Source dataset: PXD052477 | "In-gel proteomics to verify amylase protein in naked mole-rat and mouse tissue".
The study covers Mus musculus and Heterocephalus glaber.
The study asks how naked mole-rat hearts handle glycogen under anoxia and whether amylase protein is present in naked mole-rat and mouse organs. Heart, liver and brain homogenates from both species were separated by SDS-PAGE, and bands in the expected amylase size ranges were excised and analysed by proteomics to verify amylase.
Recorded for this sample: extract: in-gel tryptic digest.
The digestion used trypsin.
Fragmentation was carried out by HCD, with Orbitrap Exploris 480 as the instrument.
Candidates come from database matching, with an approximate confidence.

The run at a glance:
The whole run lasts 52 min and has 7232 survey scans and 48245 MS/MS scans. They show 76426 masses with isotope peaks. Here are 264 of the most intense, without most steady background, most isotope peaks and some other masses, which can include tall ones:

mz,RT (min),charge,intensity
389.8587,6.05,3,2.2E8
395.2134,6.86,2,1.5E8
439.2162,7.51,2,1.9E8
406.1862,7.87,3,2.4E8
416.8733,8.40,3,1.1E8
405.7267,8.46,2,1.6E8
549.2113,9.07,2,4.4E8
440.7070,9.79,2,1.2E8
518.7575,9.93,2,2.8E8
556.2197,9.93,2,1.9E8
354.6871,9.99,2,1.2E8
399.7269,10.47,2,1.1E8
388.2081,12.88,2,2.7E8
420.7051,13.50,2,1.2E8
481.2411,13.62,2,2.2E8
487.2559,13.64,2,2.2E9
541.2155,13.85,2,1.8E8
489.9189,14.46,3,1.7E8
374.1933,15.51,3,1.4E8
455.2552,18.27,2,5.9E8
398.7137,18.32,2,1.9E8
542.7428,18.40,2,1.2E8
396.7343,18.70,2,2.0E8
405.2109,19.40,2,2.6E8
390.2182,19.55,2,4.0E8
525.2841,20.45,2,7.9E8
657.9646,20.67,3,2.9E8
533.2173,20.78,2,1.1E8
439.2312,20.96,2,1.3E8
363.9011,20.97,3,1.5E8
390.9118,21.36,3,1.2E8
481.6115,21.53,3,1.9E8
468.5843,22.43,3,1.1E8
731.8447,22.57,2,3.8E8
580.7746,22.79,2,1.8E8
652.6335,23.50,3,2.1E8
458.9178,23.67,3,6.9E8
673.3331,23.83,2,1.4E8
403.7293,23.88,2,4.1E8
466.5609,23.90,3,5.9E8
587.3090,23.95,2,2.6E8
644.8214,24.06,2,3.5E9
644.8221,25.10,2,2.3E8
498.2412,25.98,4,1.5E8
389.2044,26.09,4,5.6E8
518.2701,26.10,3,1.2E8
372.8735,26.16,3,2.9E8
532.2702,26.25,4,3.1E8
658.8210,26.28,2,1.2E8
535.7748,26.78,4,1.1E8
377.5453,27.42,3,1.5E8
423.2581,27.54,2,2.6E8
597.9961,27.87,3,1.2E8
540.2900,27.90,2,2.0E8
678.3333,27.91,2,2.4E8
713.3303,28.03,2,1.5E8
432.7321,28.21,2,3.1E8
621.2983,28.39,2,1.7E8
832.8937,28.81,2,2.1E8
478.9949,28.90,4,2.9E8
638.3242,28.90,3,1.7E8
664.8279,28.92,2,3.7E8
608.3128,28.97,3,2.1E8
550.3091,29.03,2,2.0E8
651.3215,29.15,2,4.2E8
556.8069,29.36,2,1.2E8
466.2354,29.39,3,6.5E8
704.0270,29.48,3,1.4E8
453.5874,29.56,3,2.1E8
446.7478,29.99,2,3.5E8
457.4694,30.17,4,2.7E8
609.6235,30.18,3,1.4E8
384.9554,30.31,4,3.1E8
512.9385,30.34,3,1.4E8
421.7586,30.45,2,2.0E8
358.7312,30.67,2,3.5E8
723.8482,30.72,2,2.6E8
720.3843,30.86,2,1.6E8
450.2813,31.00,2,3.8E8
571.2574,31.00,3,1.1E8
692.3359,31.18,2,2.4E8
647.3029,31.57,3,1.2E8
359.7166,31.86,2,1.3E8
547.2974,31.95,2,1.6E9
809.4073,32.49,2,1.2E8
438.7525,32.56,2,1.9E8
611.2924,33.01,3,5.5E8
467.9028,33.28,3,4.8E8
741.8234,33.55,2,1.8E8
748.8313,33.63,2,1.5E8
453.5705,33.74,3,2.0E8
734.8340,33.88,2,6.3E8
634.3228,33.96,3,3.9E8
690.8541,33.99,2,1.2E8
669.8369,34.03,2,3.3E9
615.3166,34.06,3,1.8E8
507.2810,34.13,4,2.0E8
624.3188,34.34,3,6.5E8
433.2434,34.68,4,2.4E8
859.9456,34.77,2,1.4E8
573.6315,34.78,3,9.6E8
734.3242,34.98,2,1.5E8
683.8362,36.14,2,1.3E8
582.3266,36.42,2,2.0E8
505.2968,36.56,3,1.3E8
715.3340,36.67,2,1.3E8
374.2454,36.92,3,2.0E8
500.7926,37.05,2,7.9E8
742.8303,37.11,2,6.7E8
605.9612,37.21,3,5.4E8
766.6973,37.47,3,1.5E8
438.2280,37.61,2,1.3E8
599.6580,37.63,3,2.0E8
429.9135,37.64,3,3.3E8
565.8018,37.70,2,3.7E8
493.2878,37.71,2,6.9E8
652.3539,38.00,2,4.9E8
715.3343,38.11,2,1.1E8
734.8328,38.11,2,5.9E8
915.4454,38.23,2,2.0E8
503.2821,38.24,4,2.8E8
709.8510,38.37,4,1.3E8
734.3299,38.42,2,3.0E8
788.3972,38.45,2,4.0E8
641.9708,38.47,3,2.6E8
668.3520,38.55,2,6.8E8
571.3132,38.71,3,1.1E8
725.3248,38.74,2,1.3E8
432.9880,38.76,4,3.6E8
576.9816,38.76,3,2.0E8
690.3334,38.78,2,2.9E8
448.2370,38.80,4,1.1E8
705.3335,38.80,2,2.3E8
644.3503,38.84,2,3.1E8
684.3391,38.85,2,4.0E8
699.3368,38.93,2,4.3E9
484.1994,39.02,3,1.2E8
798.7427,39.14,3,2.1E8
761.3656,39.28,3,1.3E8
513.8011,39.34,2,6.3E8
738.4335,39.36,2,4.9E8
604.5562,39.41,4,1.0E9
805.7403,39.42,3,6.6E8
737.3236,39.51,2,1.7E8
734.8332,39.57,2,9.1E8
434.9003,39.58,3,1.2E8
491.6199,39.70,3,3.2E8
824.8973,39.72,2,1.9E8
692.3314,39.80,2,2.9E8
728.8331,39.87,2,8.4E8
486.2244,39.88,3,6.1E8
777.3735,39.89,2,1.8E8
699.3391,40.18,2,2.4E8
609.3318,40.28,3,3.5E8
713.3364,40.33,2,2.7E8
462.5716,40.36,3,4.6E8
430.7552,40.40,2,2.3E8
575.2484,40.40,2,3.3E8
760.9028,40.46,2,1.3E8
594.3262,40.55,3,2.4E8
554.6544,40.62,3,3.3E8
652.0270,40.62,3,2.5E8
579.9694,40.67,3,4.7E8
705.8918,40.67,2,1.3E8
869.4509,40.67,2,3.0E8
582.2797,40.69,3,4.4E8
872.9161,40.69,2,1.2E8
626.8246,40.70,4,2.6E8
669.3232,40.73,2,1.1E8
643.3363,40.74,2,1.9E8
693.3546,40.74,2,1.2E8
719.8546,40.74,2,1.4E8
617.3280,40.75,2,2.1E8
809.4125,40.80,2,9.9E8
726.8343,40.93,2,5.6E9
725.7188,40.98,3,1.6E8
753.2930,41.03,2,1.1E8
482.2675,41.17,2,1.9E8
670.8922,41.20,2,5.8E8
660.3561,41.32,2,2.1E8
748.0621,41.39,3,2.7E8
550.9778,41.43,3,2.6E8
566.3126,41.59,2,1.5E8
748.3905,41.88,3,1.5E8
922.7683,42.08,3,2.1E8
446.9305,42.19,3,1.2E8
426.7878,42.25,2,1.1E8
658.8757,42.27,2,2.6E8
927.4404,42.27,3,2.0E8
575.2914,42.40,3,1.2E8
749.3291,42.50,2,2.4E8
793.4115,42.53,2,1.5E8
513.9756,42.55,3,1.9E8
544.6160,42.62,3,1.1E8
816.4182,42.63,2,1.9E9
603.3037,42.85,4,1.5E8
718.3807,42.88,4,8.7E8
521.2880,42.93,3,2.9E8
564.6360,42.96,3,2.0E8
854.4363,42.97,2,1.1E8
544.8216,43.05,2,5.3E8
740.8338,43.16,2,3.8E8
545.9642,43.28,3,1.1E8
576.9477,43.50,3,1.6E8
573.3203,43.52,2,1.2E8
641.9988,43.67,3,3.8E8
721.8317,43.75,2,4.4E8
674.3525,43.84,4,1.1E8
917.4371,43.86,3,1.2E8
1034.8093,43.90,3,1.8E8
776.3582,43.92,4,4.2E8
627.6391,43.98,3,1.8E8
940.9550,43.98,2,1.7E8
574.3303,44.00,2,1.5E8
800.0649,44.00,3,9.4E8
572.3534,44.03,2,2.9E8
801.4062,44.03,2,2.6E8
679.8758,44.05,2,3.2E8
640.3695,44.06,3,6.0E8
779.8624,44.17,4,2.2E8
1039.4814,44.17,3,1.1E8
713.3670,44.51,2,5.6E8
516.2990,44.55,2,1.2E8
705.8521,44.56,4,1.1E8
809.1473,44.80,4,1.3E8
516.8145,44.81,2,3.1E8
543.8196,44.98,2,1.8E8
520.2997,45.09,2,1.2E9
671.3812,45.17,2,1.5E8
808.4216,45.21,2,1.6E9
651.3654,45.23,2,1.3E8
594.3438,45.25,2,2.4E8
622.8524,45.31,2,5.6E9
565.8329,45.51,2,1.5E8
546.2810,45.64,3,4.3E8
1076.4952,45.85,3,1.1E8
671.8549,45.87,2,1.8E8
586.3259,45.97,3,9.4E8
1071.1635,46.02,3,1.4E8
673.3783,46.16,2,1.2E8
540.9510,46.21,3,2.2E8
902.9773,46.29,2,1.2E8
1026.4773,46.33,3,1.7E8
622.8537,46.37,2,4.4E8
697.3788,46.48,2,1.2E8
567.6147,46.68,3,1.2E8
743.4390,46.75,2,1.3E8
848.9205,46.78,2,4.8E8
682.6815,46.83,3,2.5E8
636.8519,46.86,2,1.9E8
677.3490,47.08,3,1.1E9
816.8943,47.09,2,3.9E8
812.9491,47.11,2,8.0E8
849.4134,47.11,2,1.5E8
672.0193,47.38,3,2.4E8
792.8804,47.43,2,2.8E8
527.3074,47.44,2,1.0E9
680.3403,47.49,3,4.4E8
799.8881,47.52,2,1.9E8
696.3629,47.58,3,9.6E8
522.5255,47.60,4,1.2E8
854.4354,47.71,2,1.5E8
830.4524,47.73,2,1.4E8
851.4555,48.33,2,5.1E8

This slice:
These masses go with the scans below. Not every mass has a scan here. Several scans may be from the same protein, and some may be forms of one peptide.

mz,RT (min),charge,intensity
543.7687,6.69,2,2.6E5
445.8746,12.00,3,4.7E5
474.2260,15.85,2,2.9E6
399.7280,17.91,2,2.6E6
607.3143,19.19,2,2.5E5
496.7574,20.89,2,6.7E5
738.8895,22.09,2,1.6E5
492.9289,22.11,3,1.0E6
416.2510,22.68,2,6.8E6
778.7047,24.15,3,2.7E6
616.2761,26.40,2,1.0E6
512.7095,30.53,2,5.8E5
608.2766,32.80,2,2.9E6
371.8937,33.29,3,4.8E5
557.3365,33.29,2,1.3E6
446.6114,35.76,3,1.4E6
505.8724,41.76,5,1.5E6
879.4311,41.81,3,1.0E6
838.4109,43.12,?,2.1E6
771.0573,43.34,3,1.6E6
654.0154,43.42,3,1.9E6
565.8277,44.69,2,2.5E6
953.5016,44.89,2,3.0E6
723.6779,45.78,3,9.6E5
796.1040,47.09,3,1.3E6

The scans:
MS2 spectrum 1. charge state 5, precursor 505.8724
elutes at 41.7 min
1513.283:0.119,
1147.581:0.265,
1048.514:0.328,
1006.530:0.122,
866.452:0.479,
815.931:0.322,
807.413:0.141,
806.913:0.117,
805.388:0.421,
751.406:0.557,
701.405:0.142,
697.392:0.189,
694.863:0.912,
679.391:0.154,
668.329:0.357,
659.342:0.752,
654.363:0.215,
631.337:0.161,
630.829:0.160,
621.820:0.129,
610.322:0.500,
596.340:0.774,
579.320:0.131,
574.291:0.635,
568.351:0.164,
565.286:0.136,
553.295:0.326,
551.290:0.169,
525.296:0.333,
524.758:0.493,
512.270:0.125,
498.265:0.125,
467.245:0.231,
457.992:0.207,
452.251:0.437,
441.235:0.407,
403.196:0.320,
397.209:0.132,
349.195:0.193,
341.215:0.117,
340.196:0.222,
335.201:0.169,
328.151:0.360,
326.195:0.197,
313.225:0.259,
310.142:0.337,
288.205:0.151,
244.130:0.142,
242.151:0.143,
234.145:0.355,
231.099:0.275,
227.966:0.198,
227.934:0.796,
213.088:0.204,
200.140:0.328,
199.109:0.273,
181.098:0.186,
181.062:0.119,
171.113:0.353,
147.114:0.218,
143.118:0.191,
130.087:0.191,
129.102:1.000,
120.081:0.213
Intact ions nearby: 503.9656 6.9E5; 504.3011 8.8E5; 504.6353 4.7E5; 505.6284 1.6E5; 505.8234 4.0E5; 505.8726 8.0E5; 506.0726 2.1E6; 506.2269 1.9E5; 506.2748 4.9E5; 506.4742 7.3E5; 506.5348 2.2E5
Fragment ions: {"147.114": "y(1)+", "234.145": "y(2)+", "452.251": "y(4)+", "668.329": "y(6)+", "805.388": "y(7)+", "403.196": "y(7)++", "467.245": "y(8)++", "1048.514": "y(9)+", "524.758": "y(9)++", "1147.581": "y(10)+", "574.291": "y(10)++", "630.829": "y(11)++", "659.342": "y(12)++", "694.863": "y(13)++", "751.406": "y(14)++", "815.931": "y(15)++", "866.452": "y(16)++", "610.322": "y(17)+++", "200.140": "b(2)+", "313.225": "b(3)+", "525.296": "b(5)+", "596.340": "b(6)+", "697.392": "b(7)+", "349.195": "b(7)++", "129.102": "y(1)-H2O+", "130.087": "y(1)-NH3+", "565.286": "y(10)-H2O++", "621.820": "y(11)-H2O++", "806.913": "y(15)-H2O++", "807.413": "y(15)-NH3++", "579.320": "b(6)-NH3+", "679.391": "b(7)-H2O+", "340.196": "b(7)-H2O++", "1006.530": "b(10)-H2O+", "568.351": "a(6)+", "143.118": "internal GL-CO", "171.113": "internal GL", "181.098": "internal TP-H2O", "199.109": "internal TP", "213.088": "internal PD", "231.099": "internal TE", "242.151": "internal LAG", "244.130": "internal DK", "310.142": "internal PTE-H2O", "328.151": "internal PTE", "397.209": "internal LPDA", "441.235": "internal PTEL", "512.270": "internal PTELA", "120.081": "F immonium"}
Rank 1: AKLPDATPTELAGLVDKHSEFASK (confidence 99%)

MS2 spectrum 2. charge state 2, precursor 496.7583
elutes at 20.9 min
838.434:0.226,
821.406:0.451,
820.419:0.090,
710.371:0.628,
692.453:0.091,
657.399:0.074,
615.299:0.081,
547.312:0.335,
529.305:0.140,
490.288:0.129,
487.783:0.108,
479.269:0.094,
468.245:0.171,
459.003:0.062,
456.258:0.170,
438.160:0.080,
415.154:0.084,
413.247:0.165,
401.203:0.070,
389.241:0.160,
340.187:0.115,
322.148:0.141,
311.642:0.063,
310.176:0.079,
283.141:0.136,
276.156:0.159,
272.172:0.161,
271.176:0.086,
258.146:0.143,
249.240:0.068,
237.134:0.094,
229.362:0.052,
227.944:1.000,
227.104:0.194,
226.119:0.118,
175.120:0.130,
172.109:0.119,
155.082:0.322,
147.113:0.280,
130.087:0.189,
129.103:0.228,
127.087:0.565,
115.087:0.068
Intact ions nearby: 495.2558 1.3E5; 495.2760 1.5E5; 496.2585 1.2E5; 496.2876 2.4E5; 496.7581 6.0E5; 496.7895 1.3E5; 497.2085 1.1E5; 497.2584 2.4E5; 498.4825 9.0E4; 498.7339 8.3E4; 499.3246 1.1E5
Fragment ions: {"147.113": "y(1)+", "276.156": "y(2)+", "389.241": "y(3)+", "490.288": "y(4)+", "547.312": "y(5)+", "710.371": "y(6)+", "838.434": "y(7)+", "468.245": "y(8)++", "155.082": "b(2)+", "283.141": "b(3)+", "129.103": "y(1)-H2O+", "130.087": "y(1)-NH3+", "258.146": "y(2)-H2O+", "237.134": "y(4)-NH3++", "820.419": "y(7)-H2O+", "821.406": "y(7)-NH3+", "127.087": "a(2)+", "226.119": "internal PQ", "401.203": "internal GTLE"}
Rank 1: GPQYGTLEK (confidence 99%)

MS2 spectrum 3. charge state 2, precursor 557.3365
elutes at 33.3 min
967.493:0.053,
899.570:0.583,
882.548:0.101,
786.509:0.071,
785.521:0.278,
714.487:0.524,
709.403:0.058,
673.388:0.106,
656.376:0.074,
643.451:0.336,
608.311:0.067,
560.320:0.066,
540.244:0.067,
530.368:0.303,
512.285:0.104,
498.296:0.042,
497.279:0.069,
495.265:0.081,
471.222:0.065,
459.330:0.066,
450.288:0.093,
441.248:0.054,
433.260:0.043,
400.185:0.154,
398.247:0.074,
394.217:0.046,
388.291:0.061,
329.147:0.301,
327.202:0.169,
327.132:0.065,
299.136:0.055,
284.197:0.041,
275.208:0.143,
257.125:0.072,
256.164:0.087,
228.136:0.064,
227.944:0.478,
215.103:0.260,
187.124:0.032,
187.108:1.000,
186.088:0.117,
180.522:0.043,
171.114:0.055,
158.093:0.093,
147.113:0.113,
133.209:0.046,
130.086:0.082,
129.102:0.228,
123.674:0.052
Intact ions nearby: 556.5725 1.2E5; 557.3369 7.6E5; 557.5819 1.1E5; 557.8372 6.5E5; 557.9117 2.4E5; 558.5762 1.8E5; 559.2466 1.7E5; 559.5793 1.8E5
Fragment ions: {"147.113": "y(1)+", "275.208": "y(2)+", "388.291": "y(3)+", "459.330": "y(4)+", "530.368": "y(5)+", "643.451": "y(6)+", "228.136": "b(2)+", "471.222": "b(4)+", "129.102": "y(1)-H2O+", "130.086": "y(1)-NH3+"}
Rank 1: LNNEIAAIKK (confidence 99%)

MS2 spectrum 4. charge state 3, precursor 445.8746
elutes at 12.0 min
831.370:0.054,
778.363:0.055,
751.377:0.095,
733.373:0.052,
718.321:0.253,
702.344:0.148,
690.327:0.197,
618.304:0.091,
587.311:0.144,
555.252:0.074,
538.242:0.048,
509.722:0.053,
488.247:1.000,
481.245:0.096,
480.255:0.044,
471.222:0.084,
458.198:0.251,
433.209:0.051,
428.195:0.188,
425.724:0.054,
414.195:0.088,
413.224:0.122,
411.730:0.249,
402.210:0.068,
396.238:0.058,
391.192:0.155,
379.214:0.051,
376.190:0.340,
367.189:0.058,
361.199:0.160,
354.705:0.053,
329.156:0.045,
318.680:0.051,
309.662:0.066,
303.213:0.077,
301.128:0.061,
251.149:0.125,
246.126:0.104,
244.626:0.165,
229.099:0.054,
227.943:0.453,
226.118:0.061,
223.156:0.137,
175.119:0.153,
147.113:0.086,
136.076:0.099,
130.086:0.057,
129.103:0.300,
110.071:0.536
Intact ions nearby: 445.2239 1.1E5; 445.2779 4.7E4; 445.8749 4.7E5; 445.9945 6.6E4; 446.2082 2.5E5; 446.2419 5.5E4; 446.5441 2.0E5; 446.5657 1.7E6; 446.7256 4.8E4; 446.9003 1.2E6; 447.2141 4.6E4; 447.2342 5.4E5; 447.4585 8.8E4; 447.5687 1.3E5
Fragment ions: {"147.113": "y(1)+", "481.245": "y(4)+", "618.304": "y(5)+", "391.192": "y(6)++", "329.156": "b(3)+", "458.198": "b(4)+", "555.252": "b(5)+", "718.321": "b(6)+", "428.195": "b(7)++", "509.722": "b(8)++", "538.242": "b(9)++", "129.103": "y(1)-H2O+", "130.086": "y(1)-NH3+", "690.327": "a(6)+", "110.071": "H immonium", "136.076": "Y immonium"}
Rank 1: GRDEPYHYGNK (confidence 99%)
Probably co-isolated: HIQKEDVPSER [z=3] - y(1)+ 175.119, b(3)+ 379.214, y(4)+ 488.247, y(6)+ 702.344, b(6)+ 751.377

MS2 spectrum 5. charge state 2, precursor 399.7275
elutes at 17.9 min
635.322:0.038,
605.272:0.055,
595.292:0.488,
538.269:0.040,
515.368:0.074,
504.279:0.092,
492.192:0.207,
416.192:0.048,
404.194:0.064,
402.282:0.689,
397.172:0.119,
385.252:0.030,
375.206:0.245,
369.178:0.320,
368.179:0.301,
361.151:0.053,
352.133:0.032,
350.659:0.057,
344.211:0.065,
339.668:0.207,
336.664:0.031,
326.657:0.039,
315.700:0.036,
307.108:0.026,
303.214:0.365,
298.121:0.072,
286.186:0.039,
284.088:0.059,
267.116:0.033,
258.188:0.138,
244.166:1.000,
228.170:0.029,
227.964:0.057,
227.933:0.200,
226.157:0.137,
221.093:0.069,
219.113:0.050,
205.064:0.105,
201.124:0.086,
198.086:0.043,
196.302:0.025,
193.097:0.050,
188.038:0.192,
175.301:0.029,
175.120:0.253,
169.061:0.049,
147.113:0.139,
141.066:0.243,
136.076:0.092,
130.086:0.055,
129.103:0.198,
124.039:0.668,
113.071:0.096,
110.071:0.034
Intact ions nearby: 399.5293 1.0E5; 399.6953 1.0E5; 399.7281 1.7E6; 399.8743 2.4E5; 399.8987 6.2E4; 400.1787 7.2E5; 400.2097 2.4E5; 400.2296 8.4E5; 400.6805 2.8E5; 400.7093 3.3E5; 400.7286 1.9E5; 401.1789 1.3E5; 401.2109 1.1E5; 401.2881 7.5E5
Fragment ions: nothing assigned
Rank 1: no peptide assigned

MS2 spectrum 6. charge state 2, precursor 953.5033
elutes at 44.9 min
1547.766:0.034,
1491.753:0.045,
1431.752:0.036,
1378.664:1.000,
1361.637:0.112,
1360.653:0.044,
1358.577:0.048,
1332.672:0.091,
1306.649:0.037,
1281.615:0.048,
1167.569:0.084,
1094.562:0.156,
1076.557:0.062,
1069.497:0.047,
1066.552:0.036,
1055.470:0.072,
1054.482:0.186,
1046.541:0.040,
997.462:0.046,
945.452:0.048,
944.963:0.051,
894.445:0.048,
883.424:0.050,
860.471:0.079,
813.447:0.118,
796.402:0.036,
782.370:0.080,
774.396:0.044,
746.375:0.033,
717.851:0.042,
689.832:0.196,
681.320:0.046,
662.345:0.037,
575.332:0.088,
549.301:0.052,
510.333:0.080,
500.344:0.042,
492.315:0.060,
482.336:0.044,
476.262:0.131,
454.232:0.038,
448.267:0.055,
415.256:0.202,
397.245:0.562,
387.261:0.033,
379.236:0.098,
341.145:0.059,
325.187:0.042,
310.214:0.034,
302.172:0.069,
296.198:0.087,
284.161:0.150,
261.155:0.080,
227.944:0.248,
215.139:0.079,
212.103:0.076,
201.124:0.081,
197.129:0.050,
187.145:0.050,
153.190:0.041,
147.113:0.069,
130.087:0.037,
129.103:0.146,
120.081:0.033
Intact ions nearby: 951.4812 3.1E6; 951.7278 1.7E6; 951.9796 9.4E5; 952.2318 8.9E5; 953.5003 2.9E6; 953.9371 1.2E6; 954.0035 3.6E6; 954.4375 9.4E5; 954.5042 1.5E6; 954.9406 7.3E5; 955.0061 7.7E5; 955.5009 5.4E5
Fragment ions: {"147.113": "y(1)+", "782.370": "y(6)+", "883.424": "y(7)+", "997.462": "y(8)+", "1054.482": "y(9)+", "1167.569": "y(10)+", "1281.615": "y(11)+", "1378.664": "y(12)+", "689.832": "y(12)++", "1491.753": "y(13)+", "746.375": "y(13)++", "201.124": "b(2)+", "415.256": "b(4)+", "129.103": "y(1)-H2O+", "130.087": "y(1)-NH3+", "1360.653": "y(12)-H2O+", "1361.637": "y(12)-NH3+", "681.320": "y(12)-NH3++", "296.198": "b(3)-H2O+", "397.245": "b(4)-H2O+", "510.333": "b(5)-H2O+", "387.261": "a(4)+", "187.145": "internal LT-CO", "197.129": "internal LT-H2O", "212.103": "internal PN", "215.139": "internal LT", "284.161": "internal SLT-H2O", "302.172": "internal SLT", "325.187": "internal IPN"}
Rank 1: ISLTIPNLGNTSQQEYK (confidence 98%)

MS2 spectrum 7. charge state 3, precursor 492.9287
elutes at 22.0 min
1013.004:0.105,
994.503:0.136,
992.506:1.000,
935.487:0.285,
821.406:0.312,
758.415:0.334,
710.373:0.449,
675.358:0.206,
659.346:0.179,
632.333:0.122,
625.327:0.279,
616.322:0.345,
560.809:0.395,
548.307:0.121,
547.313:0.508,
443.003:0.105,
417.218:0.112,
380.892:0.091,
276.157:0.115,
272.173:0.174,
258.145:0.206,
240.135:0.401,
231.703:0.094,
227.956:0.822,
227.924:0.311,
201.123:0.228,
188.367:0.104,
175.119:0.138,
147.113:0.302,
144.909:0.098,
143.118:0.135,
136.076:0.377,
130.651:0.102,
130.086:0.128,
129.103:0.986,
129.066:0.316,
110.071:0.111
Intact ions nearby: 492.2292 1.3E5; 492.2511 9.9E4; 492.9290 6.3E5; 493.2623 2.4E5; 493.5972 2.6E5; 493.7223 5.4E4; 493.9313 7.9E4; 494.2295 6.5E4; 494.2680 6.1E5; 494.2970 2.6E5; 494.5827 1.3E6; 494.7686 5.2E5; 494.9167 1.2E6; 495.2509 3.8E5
Compared with scan 2, the neutral mass is about 484.26 Da heavier. Recurring here: scan 2's y(1)+, y(2)+, y(5)+ and y(6)+.
Fragment ions: {"147.113": "y(1)+", "276.157": "y(2)+", "547.313": "y(5)+", "710.373": "y(6)+", "935.487": "y(8)+", "992.506": "y(9)+", "560.809": "y(10)++", "625.327": "y(11)++", "417.218": "y(11)+++", "129.066": "b(2)+", "129.103": "y(1)-H2O+", "130.086": "y(1)-NH3+", "258.145": "y(2)-H2O+", "821.406": "y(7)-NH3+", "616.322": "y(11)-H2O++", "136.076": "Y immonium"}
Rank 1: GAVEKGPQYGTLEK (confidence 99%)

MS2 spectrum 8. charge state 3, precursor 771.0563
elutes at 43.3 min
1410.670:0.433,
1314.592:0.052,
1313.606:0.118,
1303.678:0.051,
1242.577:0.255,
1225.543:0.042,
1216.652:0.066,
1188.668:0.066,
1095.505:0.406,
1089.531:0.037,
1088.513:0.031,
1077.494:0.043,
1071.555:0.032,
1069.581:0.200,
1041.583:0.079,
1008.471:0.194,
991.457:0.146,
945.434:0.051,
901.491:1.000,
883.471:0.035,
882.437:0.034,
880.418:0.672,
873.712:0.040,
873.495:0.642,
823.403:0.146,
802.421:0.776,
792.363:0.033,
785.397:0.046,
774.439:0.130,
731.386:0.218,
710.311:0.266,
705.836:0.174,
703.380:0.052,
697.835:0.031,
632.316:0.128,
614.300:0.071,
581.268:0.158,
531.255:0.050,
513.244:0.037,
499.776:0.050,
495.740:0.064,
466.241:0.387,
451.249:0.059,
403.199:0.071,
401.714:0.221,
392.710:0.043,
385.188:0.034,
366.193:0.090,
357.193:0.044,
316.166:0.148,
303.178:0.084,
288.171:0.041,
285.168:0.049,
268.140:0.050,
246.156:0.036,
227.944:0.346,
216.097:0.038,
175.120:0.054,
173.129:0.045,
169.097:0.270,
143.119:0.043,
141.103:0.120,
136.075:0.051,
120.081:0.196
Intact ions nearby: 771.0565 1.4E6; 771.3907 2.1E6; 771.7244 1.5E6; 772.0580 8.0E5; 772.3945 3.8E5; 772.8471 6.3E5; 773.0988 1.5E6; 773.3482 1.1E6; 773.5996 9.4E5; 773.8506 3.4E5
Fragment ions: {"175.120": "y(1)+", "246.156": "y(2)+", "303.178": "y(3)+", "466.241": "y(4)+", "581.268": "y(5)+", "710.311": "y(6)+", "823.403": "y(7)+", "880.418": "y(8)+", "1008.471": "y(9)+", "1095.505": "y(10)+", "1242.577": "y(11)+", "1313.606": "y(12)+", "1410.670": "y(13)+", "705.836": "y(13)++", "285.168": "b(2)+", "632.316": "b(5)+", "731.386": "b(6)+", "366.193": "b(6)++", "802.421": "b(7)+", "401.714": "b(7)++", "901.491": "b(8)+", "451.249": "b(8)++", "499.776": "b(9)++", "1069.581": "b(10)+", "1216.652": "b(11)+", "1303.678": "b(12)+", "403.199": "y(7)-H2O++", "991.457": "y(9)-NH3+", "495.740": "y(9)-H2O++", "1077.494": "y(10)-H2O+", "1225.543": "y(11)-NH3+", "268.140": "b(2)-NH3+", "614.300": "b(5)-H2O+", "357.193": "b(6)-H2O++", "785.397": "b(7)-NH3+", "392.710": "b(7)-H2O++", "883.471": "b(8)-H2O+", "873.495": "a(8)+", "1041.583": "a(10)+", "141.103": "internal PA-CO", "169.097": "internal PA", "216.097": "internal SQ", "316.166": "internal PAF", "531.255": "internal PAFSQ", "120.081": "F immonium", "136.075": "Y immonium"}
Rank 1: QRPYSVAVPAFSQGLEDYGAR (confidence 99%)

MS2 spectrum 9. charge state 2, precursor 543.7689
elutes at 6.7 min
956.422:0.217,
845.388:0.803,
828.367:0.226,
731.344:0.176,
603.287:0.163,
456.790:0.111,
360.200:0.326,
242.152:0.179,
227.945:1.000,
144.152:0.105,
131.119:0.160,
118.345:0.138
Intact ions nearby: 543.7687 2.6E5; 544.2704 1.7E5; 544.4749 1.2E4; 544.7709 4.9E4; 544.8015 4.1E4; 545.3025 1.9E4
Fragment ions: {"360.200": "y(3)+", "603.287": "y(5)+", "731.344": "y(6)+", "845.388": "y(7)+", "242.152": "b(2)+", "828.367": "y(7)-NH3+", "956.422": "y(8)-NH3+"}
Rank 1: LQNQQN[Deamidated]GQR (confidence 90%) / LQNQQ[Deamidated]NGQR (confidence 5%)
The site of the modification is ambiguous.

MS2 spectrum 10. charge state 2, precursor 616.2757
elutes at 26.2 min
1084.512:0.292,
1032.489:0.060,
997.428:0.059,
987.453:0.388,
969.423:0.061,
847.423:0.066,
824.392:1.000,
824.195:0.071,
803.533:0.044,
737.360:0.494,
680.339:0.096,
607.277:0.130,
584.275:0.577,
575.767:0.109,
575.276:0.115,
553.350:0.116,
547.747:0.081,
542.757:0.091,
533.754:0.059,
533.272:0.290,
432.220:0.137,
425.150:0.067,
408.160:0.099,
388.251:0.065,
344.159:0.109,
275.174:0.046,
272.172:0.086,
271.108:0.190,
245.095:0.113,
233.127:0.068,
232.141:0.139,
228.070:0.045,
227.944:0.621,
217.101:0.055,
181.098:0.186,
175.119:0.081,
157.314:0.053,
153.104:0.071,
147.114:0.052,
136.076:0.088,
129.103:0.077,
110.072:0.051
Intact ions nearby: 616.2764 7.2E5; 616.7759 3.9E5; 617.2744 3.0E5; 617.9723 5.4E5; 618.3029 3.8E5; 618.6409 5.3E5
Fragment ions: {"175.119": "y(1)+", "232.141": "y(2)+", "432.220": "y(4)+", "533.272": "y(5)+", "680.339": "y(6)+", "737.360": "y(7)+", "824.392": "y(8)+", "987.453": "y(9)+", "1084.512": "y(10)+", "542.757": "y(10)++", "245.095": "b(2)+", "408.160": "b(3)+", "344.159": "y(3)-NH3+", "533.754": "y(10)-H2O++", "181.098": "b(2)-CH4SO+", "217.101": "a(2)+", "584.275": "prec-CH4SO++", "607.277": "prec-H2O++", "136.076": "Y immonium"}
Rank 1: M[Oxidation]PYSGFTAEGR (confidence 99%)

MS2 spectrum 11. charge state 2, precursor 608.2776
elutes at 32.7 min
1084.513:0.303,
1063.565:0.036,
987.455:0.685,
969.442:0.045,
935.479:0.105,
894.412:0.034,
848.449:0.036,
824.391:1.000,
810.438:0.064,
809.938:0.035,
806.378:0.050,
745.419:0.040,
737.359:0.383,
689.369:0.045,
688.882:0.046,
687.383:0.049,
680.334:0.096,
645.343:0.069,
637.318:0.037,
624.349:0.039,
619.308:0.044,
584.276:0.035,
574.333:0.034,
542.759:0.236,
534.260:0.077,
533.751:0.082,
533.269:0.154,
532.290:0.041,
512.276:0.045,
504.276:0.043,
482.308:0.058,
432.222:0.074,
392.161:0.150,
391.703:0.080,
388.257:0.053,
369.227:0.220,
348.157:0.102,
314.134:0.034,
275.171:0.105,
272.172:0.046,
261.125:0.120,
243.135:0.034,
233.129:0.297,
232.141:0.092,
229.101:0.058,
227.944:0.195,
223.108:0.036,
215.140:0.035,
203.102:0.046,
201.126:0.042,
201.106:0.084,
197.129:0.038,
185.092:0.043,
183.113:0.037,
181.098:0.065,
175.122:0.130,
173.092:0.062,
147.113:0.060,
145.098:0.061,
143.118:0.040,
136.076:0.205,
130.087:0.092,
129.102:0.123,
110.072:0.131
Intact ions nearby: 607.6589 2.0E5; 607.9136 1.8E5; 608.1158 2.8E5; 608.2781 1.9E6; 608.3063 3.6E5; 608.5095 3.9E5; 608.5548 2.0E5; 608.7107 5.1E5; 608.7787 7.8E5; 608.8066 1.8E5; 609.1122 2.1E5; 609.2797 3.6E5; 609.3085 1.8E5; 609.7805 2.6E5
Relative to scan 10, the neutral mass is about 16.00 Da lighter. Recurring here: scan 10's y(4)+, y(5)+, y(6)+, y(7)+, y(8)+, y(9)+, y(10)+ and y(10)++. Shifted by that mass: scan 10's b(2)+ to 229.101, b(3)+ to 392.161.
Fragment ions: {"175.122": "y(1)+", "232.141": "y(2)+", "432.222": "y(4)+", "533.269": "y(5)+", "680.334": "y(6)+", "737.359": "y(7)+", "824.391": "y(8)+", "987.455": "y(9)+", "1084.513": "y(10)+", "542.759": "y(10)++", "229.101": "b(2)+", "392.161": "b(3)+", "806.378": "y(8)-H2O+", "969.442": "y(9)-H2O+", "533.751": "y(10)-H2O++", "201.106": "a(2)+", "145.098": "internal TA-CO", "173.092": "internal TA", "233.129": "internal PY-CO", "261.125": "internal PY", "348.157": "internal PYS", "136.076": "Y immonium"}
Rank 1: MPYSGFTAEGR (confidence 99%)

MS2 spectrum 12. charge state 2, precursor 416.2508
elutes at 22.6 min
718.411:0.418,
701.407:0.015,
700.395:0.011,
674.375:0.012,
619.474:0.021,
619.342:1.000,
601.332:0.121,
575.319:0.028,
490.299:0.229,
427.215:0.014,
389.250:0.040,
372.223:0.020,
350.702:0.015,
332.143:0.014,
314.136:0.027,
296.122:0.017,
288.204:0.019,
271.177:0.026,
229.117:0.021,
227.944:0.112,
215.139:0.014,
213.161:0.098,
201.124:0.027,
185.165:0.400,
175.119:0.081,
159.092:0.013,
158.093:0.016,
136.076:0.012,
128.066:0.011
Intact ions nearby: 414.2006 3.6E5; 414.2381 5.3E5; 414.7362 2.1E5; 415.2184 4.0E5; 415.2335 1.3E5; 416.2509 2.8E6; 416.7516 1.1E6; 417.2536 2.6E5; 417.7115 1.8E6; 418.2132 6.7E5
Fragment ions: {"175.119": "y(1)+", "288.204": "y(2)+", "389.250": "y(3)+", "490.299": "y(4)+", "619.342": "y(5)+", "718.411": "y(6)+", "213.161": "b(2)+", "158.093": "y(1)-NH3+", "271.177": "y(2)-NH3+", "372.223": "y(3)-NH3+", "601.332": "y(5)-H2O+", "700.395": "y(6)-H2O+", "350.702": "y(6)-H2O++", "185.165": "a(2)+", "201.124": "internal VE-CO", "215.139": "internal TL", "229.117": "internal VE", "314.136": "internal ETT-H2O", "332.143": "internal ETT"}
Rank 1: IVETTLR (confidence 99%)

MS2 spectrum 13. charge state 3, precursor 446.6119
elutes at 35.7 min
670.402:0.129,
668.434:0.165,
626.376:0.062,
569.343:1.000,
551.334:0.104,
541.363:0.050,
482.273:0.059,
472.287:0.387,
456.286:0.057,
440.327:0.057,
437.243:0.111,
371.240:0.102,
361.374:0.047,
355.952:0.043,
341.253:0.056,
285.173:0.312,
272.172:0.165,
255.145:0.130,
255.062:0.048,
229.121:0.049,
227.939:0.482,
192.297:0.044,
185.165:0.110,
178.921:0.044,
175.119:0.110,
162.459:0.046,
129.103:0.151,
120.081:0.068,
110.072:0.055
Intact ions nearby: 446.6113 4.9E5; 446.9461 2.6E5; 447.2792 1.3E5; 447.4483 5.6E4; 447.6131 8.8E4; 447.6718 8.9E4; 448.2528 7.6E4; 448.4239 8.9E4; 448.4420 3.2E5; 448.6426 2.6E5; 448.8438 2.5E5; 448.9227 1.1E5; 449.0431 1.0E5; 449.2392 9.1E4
Fragment ions: {"175.119": "y(1)+", "272.172": "y(2)+", "371.240": "y(3)+", "472.287": "y(4)+", "569.343": "y(5)+", "285.173": "y(5)++", "341.253": "b(3)+", "440.327": "b(4)+", "668.434": "b(6)+", "255.145": "y(2)-NH3+", "551.334": "y(5)-H2O+", "185.165": "a(2)+"}
Rank 1: VLKVEVTPTVPR (confidence 99%)

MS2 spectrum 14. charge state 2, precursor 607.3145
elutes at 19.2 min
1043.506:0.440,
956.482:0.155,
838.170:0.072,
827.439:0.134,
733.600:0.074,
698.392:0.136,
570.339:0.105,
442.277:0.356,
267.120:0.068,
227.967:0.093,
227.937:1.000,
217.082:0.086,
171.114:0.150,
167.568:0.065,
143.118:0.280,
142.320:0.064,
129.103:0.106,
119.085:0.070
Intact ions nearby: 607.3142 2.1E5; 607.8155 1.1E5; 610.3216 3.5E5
Fragment ions: {"442.277": "y(4)+", "570.339": "y(5)+", "698.392": "y(6)+", "827.439": "y(7)+", "956.482": "y(8)+", "1043.506": "y(9)+", "171.114": "b(2)+", "143.118": "a(2)+", "217.082": "internal SE"}
Rank 1: AVSEEQQPGLR (confidence 99%)

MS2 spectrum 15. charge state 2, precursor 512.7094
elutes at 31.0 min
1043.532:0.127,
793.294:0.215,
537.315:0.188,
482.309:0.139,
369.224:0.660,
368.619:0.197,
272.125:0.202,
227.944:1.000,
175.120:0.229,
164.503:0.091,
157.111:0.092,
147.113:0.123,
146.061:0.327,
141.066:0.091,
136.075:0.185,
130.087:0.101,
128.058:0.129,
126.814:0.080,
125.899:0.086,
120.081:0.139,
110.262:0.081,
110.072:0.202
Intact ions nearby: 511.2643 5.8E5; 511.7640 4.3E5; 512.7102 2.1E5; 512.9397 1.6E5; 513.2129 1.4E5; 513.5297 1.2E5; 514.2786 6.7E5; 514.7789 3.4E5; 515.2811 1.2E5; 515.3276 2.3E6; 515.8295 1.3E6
Fragment ions: nothing assigned
Rank 1: no confident match

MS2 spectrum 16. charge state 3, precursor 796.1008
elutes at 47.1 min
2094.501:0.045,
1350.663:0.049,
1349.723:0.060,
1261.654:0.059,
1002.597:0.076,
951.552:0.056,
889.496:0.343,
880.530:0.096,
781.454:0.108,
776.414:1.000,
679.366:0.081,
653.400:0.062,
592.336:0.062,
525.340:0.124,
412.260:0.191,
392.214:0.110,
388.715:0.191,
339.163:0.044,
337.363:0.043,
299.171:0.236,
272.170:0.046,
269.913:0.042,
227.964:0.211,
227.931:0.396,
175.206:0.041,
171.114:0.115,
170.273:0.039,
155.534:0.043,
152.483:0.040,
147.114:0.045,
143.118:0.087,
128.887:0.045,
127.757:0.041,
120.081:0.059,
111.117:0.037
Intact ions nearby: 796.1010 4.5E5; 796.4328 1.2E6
Fragment ions: {"147.114": "y(1)+", "392.214": "y(4)+", "592.336": "y(6)+", "679.366": "y(7)+", "776.414": "y(8)+", "388.715": "y(8)++", "889.496": "y(9)+", "1002.597": "y(10)+", "1261.654": "y(13)+", "171.114": "b(2)+", "299.171": "b(3)+", "412.260": "b(4)+", "525.340": "b(5)+", "653.400": "b(6)+", "781.454": "b(7)+", "880.530": "b(8)+", "951.552": "b(9)+", "143.118": "a(2)+"}
Rank 1: AVQLLQQVASSN[Deamidated]GSILPSSLSASK (confidence 90%)

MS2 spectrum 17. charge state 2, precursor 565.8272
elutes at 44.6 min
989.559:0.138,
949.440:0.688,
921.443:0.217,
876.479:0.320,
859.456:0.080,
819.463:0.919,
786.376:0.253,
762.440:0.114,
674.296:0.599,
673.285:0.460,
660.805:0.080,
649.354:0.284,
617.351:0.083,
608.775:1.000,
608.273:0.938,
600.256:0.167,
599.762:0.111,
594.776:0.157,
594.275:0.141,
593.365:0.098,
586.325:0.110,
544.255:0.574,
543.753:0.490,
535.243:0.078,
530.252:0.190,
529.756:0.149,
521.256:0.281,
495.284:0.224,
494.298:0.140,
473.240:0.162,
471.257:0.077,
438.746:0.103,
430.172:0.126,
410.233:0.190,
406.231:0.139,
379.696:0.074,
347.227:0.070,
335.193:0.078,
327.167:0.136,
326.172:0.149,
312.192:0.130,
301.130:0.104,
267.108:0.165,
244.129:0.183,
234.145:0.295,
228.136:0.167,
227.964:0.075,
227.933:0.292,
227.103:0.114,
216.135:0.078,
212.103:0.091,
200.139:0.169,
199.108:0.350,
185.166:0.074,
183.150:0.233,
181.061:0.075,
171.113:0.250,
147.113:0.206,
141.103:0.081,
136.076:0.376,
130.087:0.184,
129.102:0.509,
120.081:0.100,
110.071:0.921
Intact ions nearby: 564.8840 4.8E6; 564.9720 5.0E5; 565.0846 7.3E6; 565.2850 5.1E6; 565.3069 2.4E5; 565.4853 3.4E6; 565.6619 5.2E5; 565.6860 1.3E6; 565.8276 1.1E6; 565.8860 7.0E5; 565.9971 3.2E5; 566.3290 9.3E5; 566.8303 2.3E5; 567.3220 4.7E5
Fragment ions: {"147.113": "y(1)+", "234.145": "y(2)+", "347.227": "y(3)+", "494.298": "y(4)+", "593.365": "y(5)+", "819.463": "y(7)+", "410.233": "y(7)++", "199.108": "b(2)+", "312.192": "b(3)+", "129.102": "y(1)-H2O+", "130.087": "y(1)-NH3+", "216.135": "y(2)-H2O+", "171.113": "a(2)+", "120.081": "F immonium"}
Rank 1: TPIPEVFLSK (confidence 99%)

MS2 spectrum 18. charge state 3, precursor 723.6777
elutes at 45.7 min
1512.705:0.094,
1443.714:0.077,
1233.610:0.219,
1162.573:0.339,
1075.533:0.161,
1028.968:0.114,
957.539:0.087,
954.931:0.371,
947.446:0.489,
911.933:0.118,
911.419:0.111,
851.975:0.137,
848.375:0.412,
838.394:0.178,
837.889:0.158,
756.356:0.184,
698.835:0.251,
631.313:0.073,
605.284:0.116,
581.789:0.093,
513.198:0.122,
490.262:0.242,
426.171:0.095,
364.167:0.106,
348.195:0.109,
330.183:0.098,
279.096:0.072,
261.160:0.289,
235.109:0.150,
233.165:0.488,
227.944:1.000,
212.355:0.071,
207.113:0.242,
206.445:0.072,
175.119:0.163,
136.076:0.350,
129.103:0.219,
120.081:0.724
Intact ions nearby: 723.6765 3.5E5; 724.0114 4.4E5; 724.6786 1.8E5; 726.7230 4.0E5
Fragment ions: {"175.119": "y(1)+", "490.262": "y(4)+", "605.284": "y(5)+", "848.375": "y(7)+", "947.446": "y(8)+", "1075.533": "y(9)+", "1162.573": "y(10)+", "581.789": "y(10)++", "1233.610": "y(11)+", "698.835": "y(12)++", "756.356": "y(13)++", "837.889": "y(14)++", "911.419": "y(15)++", "954.931": "y(16)++", "261.160": "b(2)+", "348.195": "b(3)+", "330.183": "b(3)-H2O+", "233.165": "a(2)+", "207.113": "internal FS-CO", "235.109": "internal FS", "279.096": "internal YD", "513.198": "internal SFYD", "120.081": "F immonium", "136.076": "Y immonium", "838.394": "y(14)++ isotope"}
Rank 1: LFSFYDYASKVNEDSLDR (confidence 99%)

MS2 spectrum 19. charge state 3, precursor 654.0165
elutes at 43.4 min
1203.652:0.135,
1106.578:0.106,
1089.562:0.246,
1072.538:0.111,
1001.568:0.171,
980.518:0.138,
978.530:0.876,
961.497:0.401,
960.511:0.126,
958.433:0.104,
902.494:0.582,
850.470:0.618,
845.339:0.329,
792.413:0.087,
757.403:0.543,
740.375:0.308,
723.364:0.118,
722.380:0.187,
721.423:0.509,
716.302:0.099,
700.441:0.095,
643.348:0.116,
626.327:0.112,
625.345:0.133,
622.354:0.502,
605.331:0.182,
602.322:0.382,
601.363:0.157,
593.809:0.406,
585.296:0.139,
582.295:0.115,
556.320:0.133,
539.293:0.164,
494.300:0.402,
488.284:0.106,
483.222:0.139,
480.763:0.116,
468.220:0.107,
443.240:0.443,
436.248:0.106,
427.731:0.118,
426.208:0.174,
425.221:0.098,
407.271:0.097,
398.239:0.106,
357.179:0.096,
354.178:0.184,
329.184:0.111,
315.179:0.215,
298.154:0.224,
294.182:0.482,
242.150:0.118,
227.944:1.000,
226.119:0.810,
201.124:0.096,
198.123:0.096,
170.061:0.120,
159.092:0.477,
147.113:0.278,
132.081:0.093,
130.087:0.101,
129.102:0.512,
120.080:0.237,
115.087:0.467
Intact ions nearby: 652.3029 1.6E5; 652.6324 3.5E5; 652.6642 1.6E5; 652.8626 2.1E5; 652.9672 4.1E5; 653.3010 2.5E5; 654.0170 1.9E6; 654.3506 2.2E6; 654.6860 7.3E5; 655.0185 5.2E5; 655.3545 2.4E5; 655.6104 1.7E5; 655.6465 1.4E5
Fragment ions: {"147.113": "y(1)+", "294.182": "y(2)+", "407.271": "y(3)+", "494.300": "y(4)+", "622.354": "y(5)+", "721.423": "y(6)+", "850.470": "y(7)+", "978.530": "y(8)+", "1106.578": "y(9)+", "1203.652": "y(10)+", "602.322": "y(10)++", "315.179": "b(2)+", "443.240": "b(3)+", "556.320": "b(4)+", "643.348": "b(5)+", "757.403": "b(6)+", "427.731": "b(7)++", "129.102": "y(1)-H2O+", "130.087": "y(1)-NH3+", "605.331": "y(5)-NH3+", "960.511": "y(8)-H2O+", "961.497": "y(8)-NH3+", "480.763": "y(8)-H2O++", "1089.562": "y(9)-NH3+", "593.809": "y(10)-NH3++", "298.154": "b(2)-NH3+", "425.221": "b(3)-H2O+", "426.208": "b(3)-NH3+", "539.293": "b(4)-NH3+", "625.345": "b(5)-H2O+", "626.327": "b(5)-NH3+", "740.375": "b(6)-NH3+", "980.518": "prec++", "198.123": "internal PQ-CO", "201.124": "internal LS", "226.119": "internal PQ", "242.150": "internal QL", "329.184": "internal QLS", "354.178": "internal PQQ", "357.179": "internal QEV", "468.220": "internal NPQQ", "483.222": "internal PQQE", "120.080": "F immonium", "159.092": "W immonium"}
Rank 1: WKQLSNPQQEVQSIFK (confidence 99%)
Probably co-isolated: GHYTEGAELVDSVLDVVR [z=3] - y(4)+ 488.284, y(5)+ 601.363, b(7)+ 716.302, b(8)+ 845.339, y(8)+ 902.494, y(9)+ 1001.568

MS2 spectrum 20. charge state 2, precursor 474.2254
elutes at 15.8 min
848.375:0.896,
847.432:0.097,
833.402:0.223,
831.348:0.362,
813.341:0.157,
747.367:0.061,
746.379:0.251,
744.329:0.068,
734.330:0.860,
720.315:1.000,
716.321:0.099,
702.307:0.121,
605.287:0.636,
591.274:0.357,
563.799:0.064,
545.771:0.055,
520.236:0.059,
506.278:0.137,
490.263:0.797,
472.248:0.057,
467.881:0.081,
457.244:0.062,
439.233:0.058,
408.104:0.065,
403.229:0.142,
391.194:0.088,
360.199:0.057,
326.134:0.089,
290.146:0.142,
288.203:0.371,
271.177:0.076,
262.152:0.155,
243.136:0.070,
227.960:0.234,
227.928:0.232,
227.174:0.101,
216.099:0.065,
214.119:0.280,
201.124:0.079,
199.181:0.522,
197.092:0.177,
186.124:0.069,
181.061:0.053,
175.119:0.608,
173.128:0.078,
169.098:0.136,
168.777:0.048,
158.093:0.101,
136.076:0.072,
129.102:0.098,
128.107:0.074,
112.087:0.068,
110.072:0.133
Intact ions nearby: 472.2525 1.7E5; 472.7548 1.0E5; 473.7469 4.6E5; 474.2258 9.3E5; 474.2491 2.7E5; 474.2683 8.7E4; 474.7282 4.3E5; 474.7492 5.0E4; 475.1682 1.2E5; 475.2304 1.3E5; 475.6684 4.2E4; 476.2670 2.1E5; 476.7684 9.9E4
Against scan 18, the neutral mass is about 1221.58 Da lighter. The peaks in common include that scan's y(1)+, y(4)+, y(5)+ and y(7)+.
Fragment ions: {"175.119": "y(1)+", "290.146": "y(2)+", "403.229": "y(3)+", "490.263": "y(4)+", "605.287": "y(5)+", "734.330": "y(6)+", "848.375": "y(7)+", "214.119": "b(2)+", "158.093": "y(1)-NH3+", "472.248": "y(4)-H2O+", "716.321": "y(6)-H2O+", "831.348": "y(7)-NH3+", "197.092": "b(2)-NH3+", "326.134": "b(3)-NH3+", "186.124": "a(2)+", "173.128": "internal SL-CO", "201.124": "internal SL", "112.087": "R-NH3 immonium"}
Rank 1: VNEDSLDR (confidence 99%)

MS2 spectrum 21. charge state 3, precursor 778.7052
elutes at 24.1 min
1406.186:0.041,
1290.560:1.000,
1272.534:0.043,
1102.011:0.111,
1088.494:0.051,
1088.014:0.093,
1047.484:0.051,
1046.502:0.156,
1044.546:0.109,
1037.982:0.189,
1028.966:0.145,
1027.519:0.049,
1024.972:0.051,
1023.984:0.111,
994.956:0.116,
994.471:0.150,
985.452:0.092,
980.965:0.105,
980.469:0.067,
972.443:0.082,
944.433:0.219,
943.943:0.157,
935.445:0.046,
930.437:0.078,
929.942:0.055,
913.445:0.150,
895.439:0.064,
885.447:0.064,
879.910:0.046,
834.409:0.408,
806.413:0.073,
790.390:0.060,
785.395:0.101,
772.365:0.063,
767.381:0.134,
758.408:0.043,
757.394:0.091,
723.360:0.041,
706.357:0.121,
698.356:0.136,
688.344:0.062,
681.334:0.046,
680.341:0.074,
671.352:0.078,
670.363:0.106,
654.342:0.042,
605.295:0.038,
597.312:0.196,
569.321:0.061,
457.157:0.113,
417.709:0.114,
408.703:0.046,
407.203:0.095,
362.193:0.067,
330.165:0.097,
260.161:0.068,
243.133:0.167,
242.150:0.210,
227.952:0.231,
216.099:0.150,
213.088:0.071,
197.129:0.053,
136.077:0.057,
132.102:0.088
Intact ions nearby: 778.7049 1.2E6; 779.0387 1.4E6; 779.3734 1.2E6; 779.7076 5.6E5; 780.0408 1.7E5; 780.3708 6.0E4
Fragment ions: {"132.102": "y(1)+", "260.161": "y(2)+", "1044.546": "y(9)+", "407.203": "b(3)+", "605.295": "b(5)+", "706.357": "b(6)+", "834.409": "b(7)+", "417.709": "b(7)++", "1046.502": "b(9)+", "1290.560": "b(11)+", "772.365": "b(13)++", "879.910": "b(15)++", "943.943": "b(16)++", "994.471": "b(17)++", "1037.982": "b(18)++", "1102.011": "b(19)++", "242.150": "y(2)-H2O+", "243.133": "y(2)-NH3+", "330.165": "y(3)-NH3+", "1027.519": "y(9)-NH3+", "688.344": "b(6)-H2O+", "408.703": "b(7)-H2O++", "913.445": "b(8)-H2O+", "1272.534": "b(11)-H2O+", "985.452": "b(17)-H2O++", "1028.966": "b(18)-H2O++", "213.088": "internal PD", "216.099": "internal NT", "457.157": "internal PDED", "597.312": "internal PRNTQ", "698.356": "internal PRNTQT", "136.077": "Y immonium"}
Rank 1: YSRPTTQPDEDPRNTQTSQI (confidence 99%)

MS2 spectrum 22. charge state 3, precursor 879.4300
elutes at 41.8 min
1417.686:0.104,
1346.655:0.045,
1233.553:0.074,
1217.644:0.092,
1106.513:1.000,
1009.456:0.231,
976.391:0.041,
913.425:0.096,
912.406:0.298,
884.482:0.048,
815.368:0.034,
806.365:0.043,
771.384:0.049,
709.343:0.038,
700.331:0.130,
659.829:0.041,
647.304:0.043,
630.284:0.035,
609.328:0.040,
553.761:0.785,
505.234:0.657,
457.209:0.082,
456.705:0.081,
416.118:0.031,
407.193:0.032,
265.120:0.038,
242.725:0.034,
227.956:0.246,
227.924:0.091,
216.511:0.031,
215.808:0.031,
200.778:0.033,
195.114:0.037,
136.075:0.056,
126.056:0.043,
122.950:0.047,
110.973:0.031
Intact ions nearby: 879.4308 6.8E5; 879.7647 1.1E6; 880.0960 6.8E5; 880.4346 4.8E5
Fragment ions: {"700.331": "y(6)+", "815.368": "y(7)+", "912.406": "y(8)+", "456.705": "y(8)++", "1009.456": "y(9)+", "505.234": "y(9)++", "1106.513": "y(10)+", "553.761": "y(10)++", "647.304": "b(7)+", "1233.553": "b(12)+", "1346.655": "b(13)+", "1417.686": "b(14)+", "709.343": "b(14)++", "630.284": "b(7)-NH3+", "195.114": "internal PP", "407.193": "internal PPPD", "136.075": "Y immonium", "457.209": "y(8)++ isotope"}
Rank 1: SSSTGNLLDKDDLAIPPPDYSTSSR (confidence 90%)

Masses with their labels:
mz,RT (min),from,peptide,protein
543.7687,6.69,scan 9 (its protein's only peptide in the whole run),LQNQQN[Deamidated]GQR (site uncertain),Slc25a22 (rests on one peptide)
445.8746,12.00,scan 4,GRDEPYHYGNK,Prickle2
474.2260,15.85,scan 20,VNEDSLDR,Abraxas2
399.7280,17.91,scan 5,no label,-
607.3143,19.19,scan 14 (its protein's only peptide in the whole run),AVSEEQQPGLR,ATP-binding cassette sub-family F member 1 (G5C3B5) (rests on one peptide)
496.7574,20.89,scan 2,GPQYGTLEK,Pacsin3
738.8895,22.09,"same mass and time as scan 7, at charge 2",GAVEKGPQYGTLEK,Pacsin3
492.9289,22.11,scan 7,GAVEKGPQYGTLEK,Pacsin3
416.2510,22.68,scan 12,IVETTLR,Vitamin D-binding protein (G5BE53)
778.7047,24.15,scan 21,YSRPTTQPDEDPRNTQTSQI,Abraxas2
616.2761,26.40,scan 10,M[Oxidation]PYSGFTAEGR,Abraxas2
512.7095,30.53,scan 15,no label,-
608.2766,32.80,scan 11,MPYSGFTAEGR,Abraxas2
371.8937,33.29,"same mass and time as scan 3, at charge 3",LNNEIAAIKK,LMOD3
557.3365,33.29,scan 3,LNNEIAAIKK,LMOD3
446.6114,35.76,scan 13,VLKVEVTPTVPR,Hycc2
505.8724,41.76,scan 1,AKLPDATPTELAGLVDKHSEFASK,Vitamin D-binding protein (G5BE53)
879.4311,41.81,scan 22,SSSTGNLLDKDDLAIPPPDYSTSSR,BAIAP2
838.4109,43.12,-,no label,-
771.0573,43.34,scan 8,QRPYSVAVPAFSQGLEDYGAR,BAIAP2
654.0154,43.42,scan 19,WKQLSNPQQEVQSIFK,AP2A2
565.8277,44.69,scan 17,TPIPEVFLSK,Vitamin D-binding protein (G5BE53)
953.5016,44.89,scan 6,ISLTIPNLGNTSQQEYK,Abraxas2
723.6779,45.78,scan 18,LFSFYDYASKVNEDSLDR,Abraxas2
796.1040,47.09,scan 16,AVQLLQQVASSN[Deamidated]GSILPSSLSASK,BAIAP2

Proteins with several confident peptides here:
- Scans 1, 12 and 17: 3 peptides of Vitamin D-binding protein (GW7_21108, G5BE53, Heterocephalus glaber). These scans cover residues 354-370 and 428-451 of its 499 residues.
- Scans 2 and 7: 2 peptides of Protein kinase C and casein kinase II substrate protein 3 (Pacsin3, Q99JB8, Mus musculus). These scans cover residues 66-79 of its 424 residues.
- Scans 6, 10, 11, 18, 20 and 21: 5 peptides of BRISC complex subunit Abro1 isoform X1 (Abraxas2, A0AAX6QTZ9, Heterocephalus glaber). These scans cover residues 74-91, 177-193, 302-312 and 414-433 of its 433 residues.
- Scans 8, 16 and 22: 3 peptides of BAR/IMD domain-containing adapter protein 2 (BAIAP2, A0A0P6J8S3, Heterocephalus glaber). These scans cover residues 240-263, 453-477 and 489-509 of its 535 residues.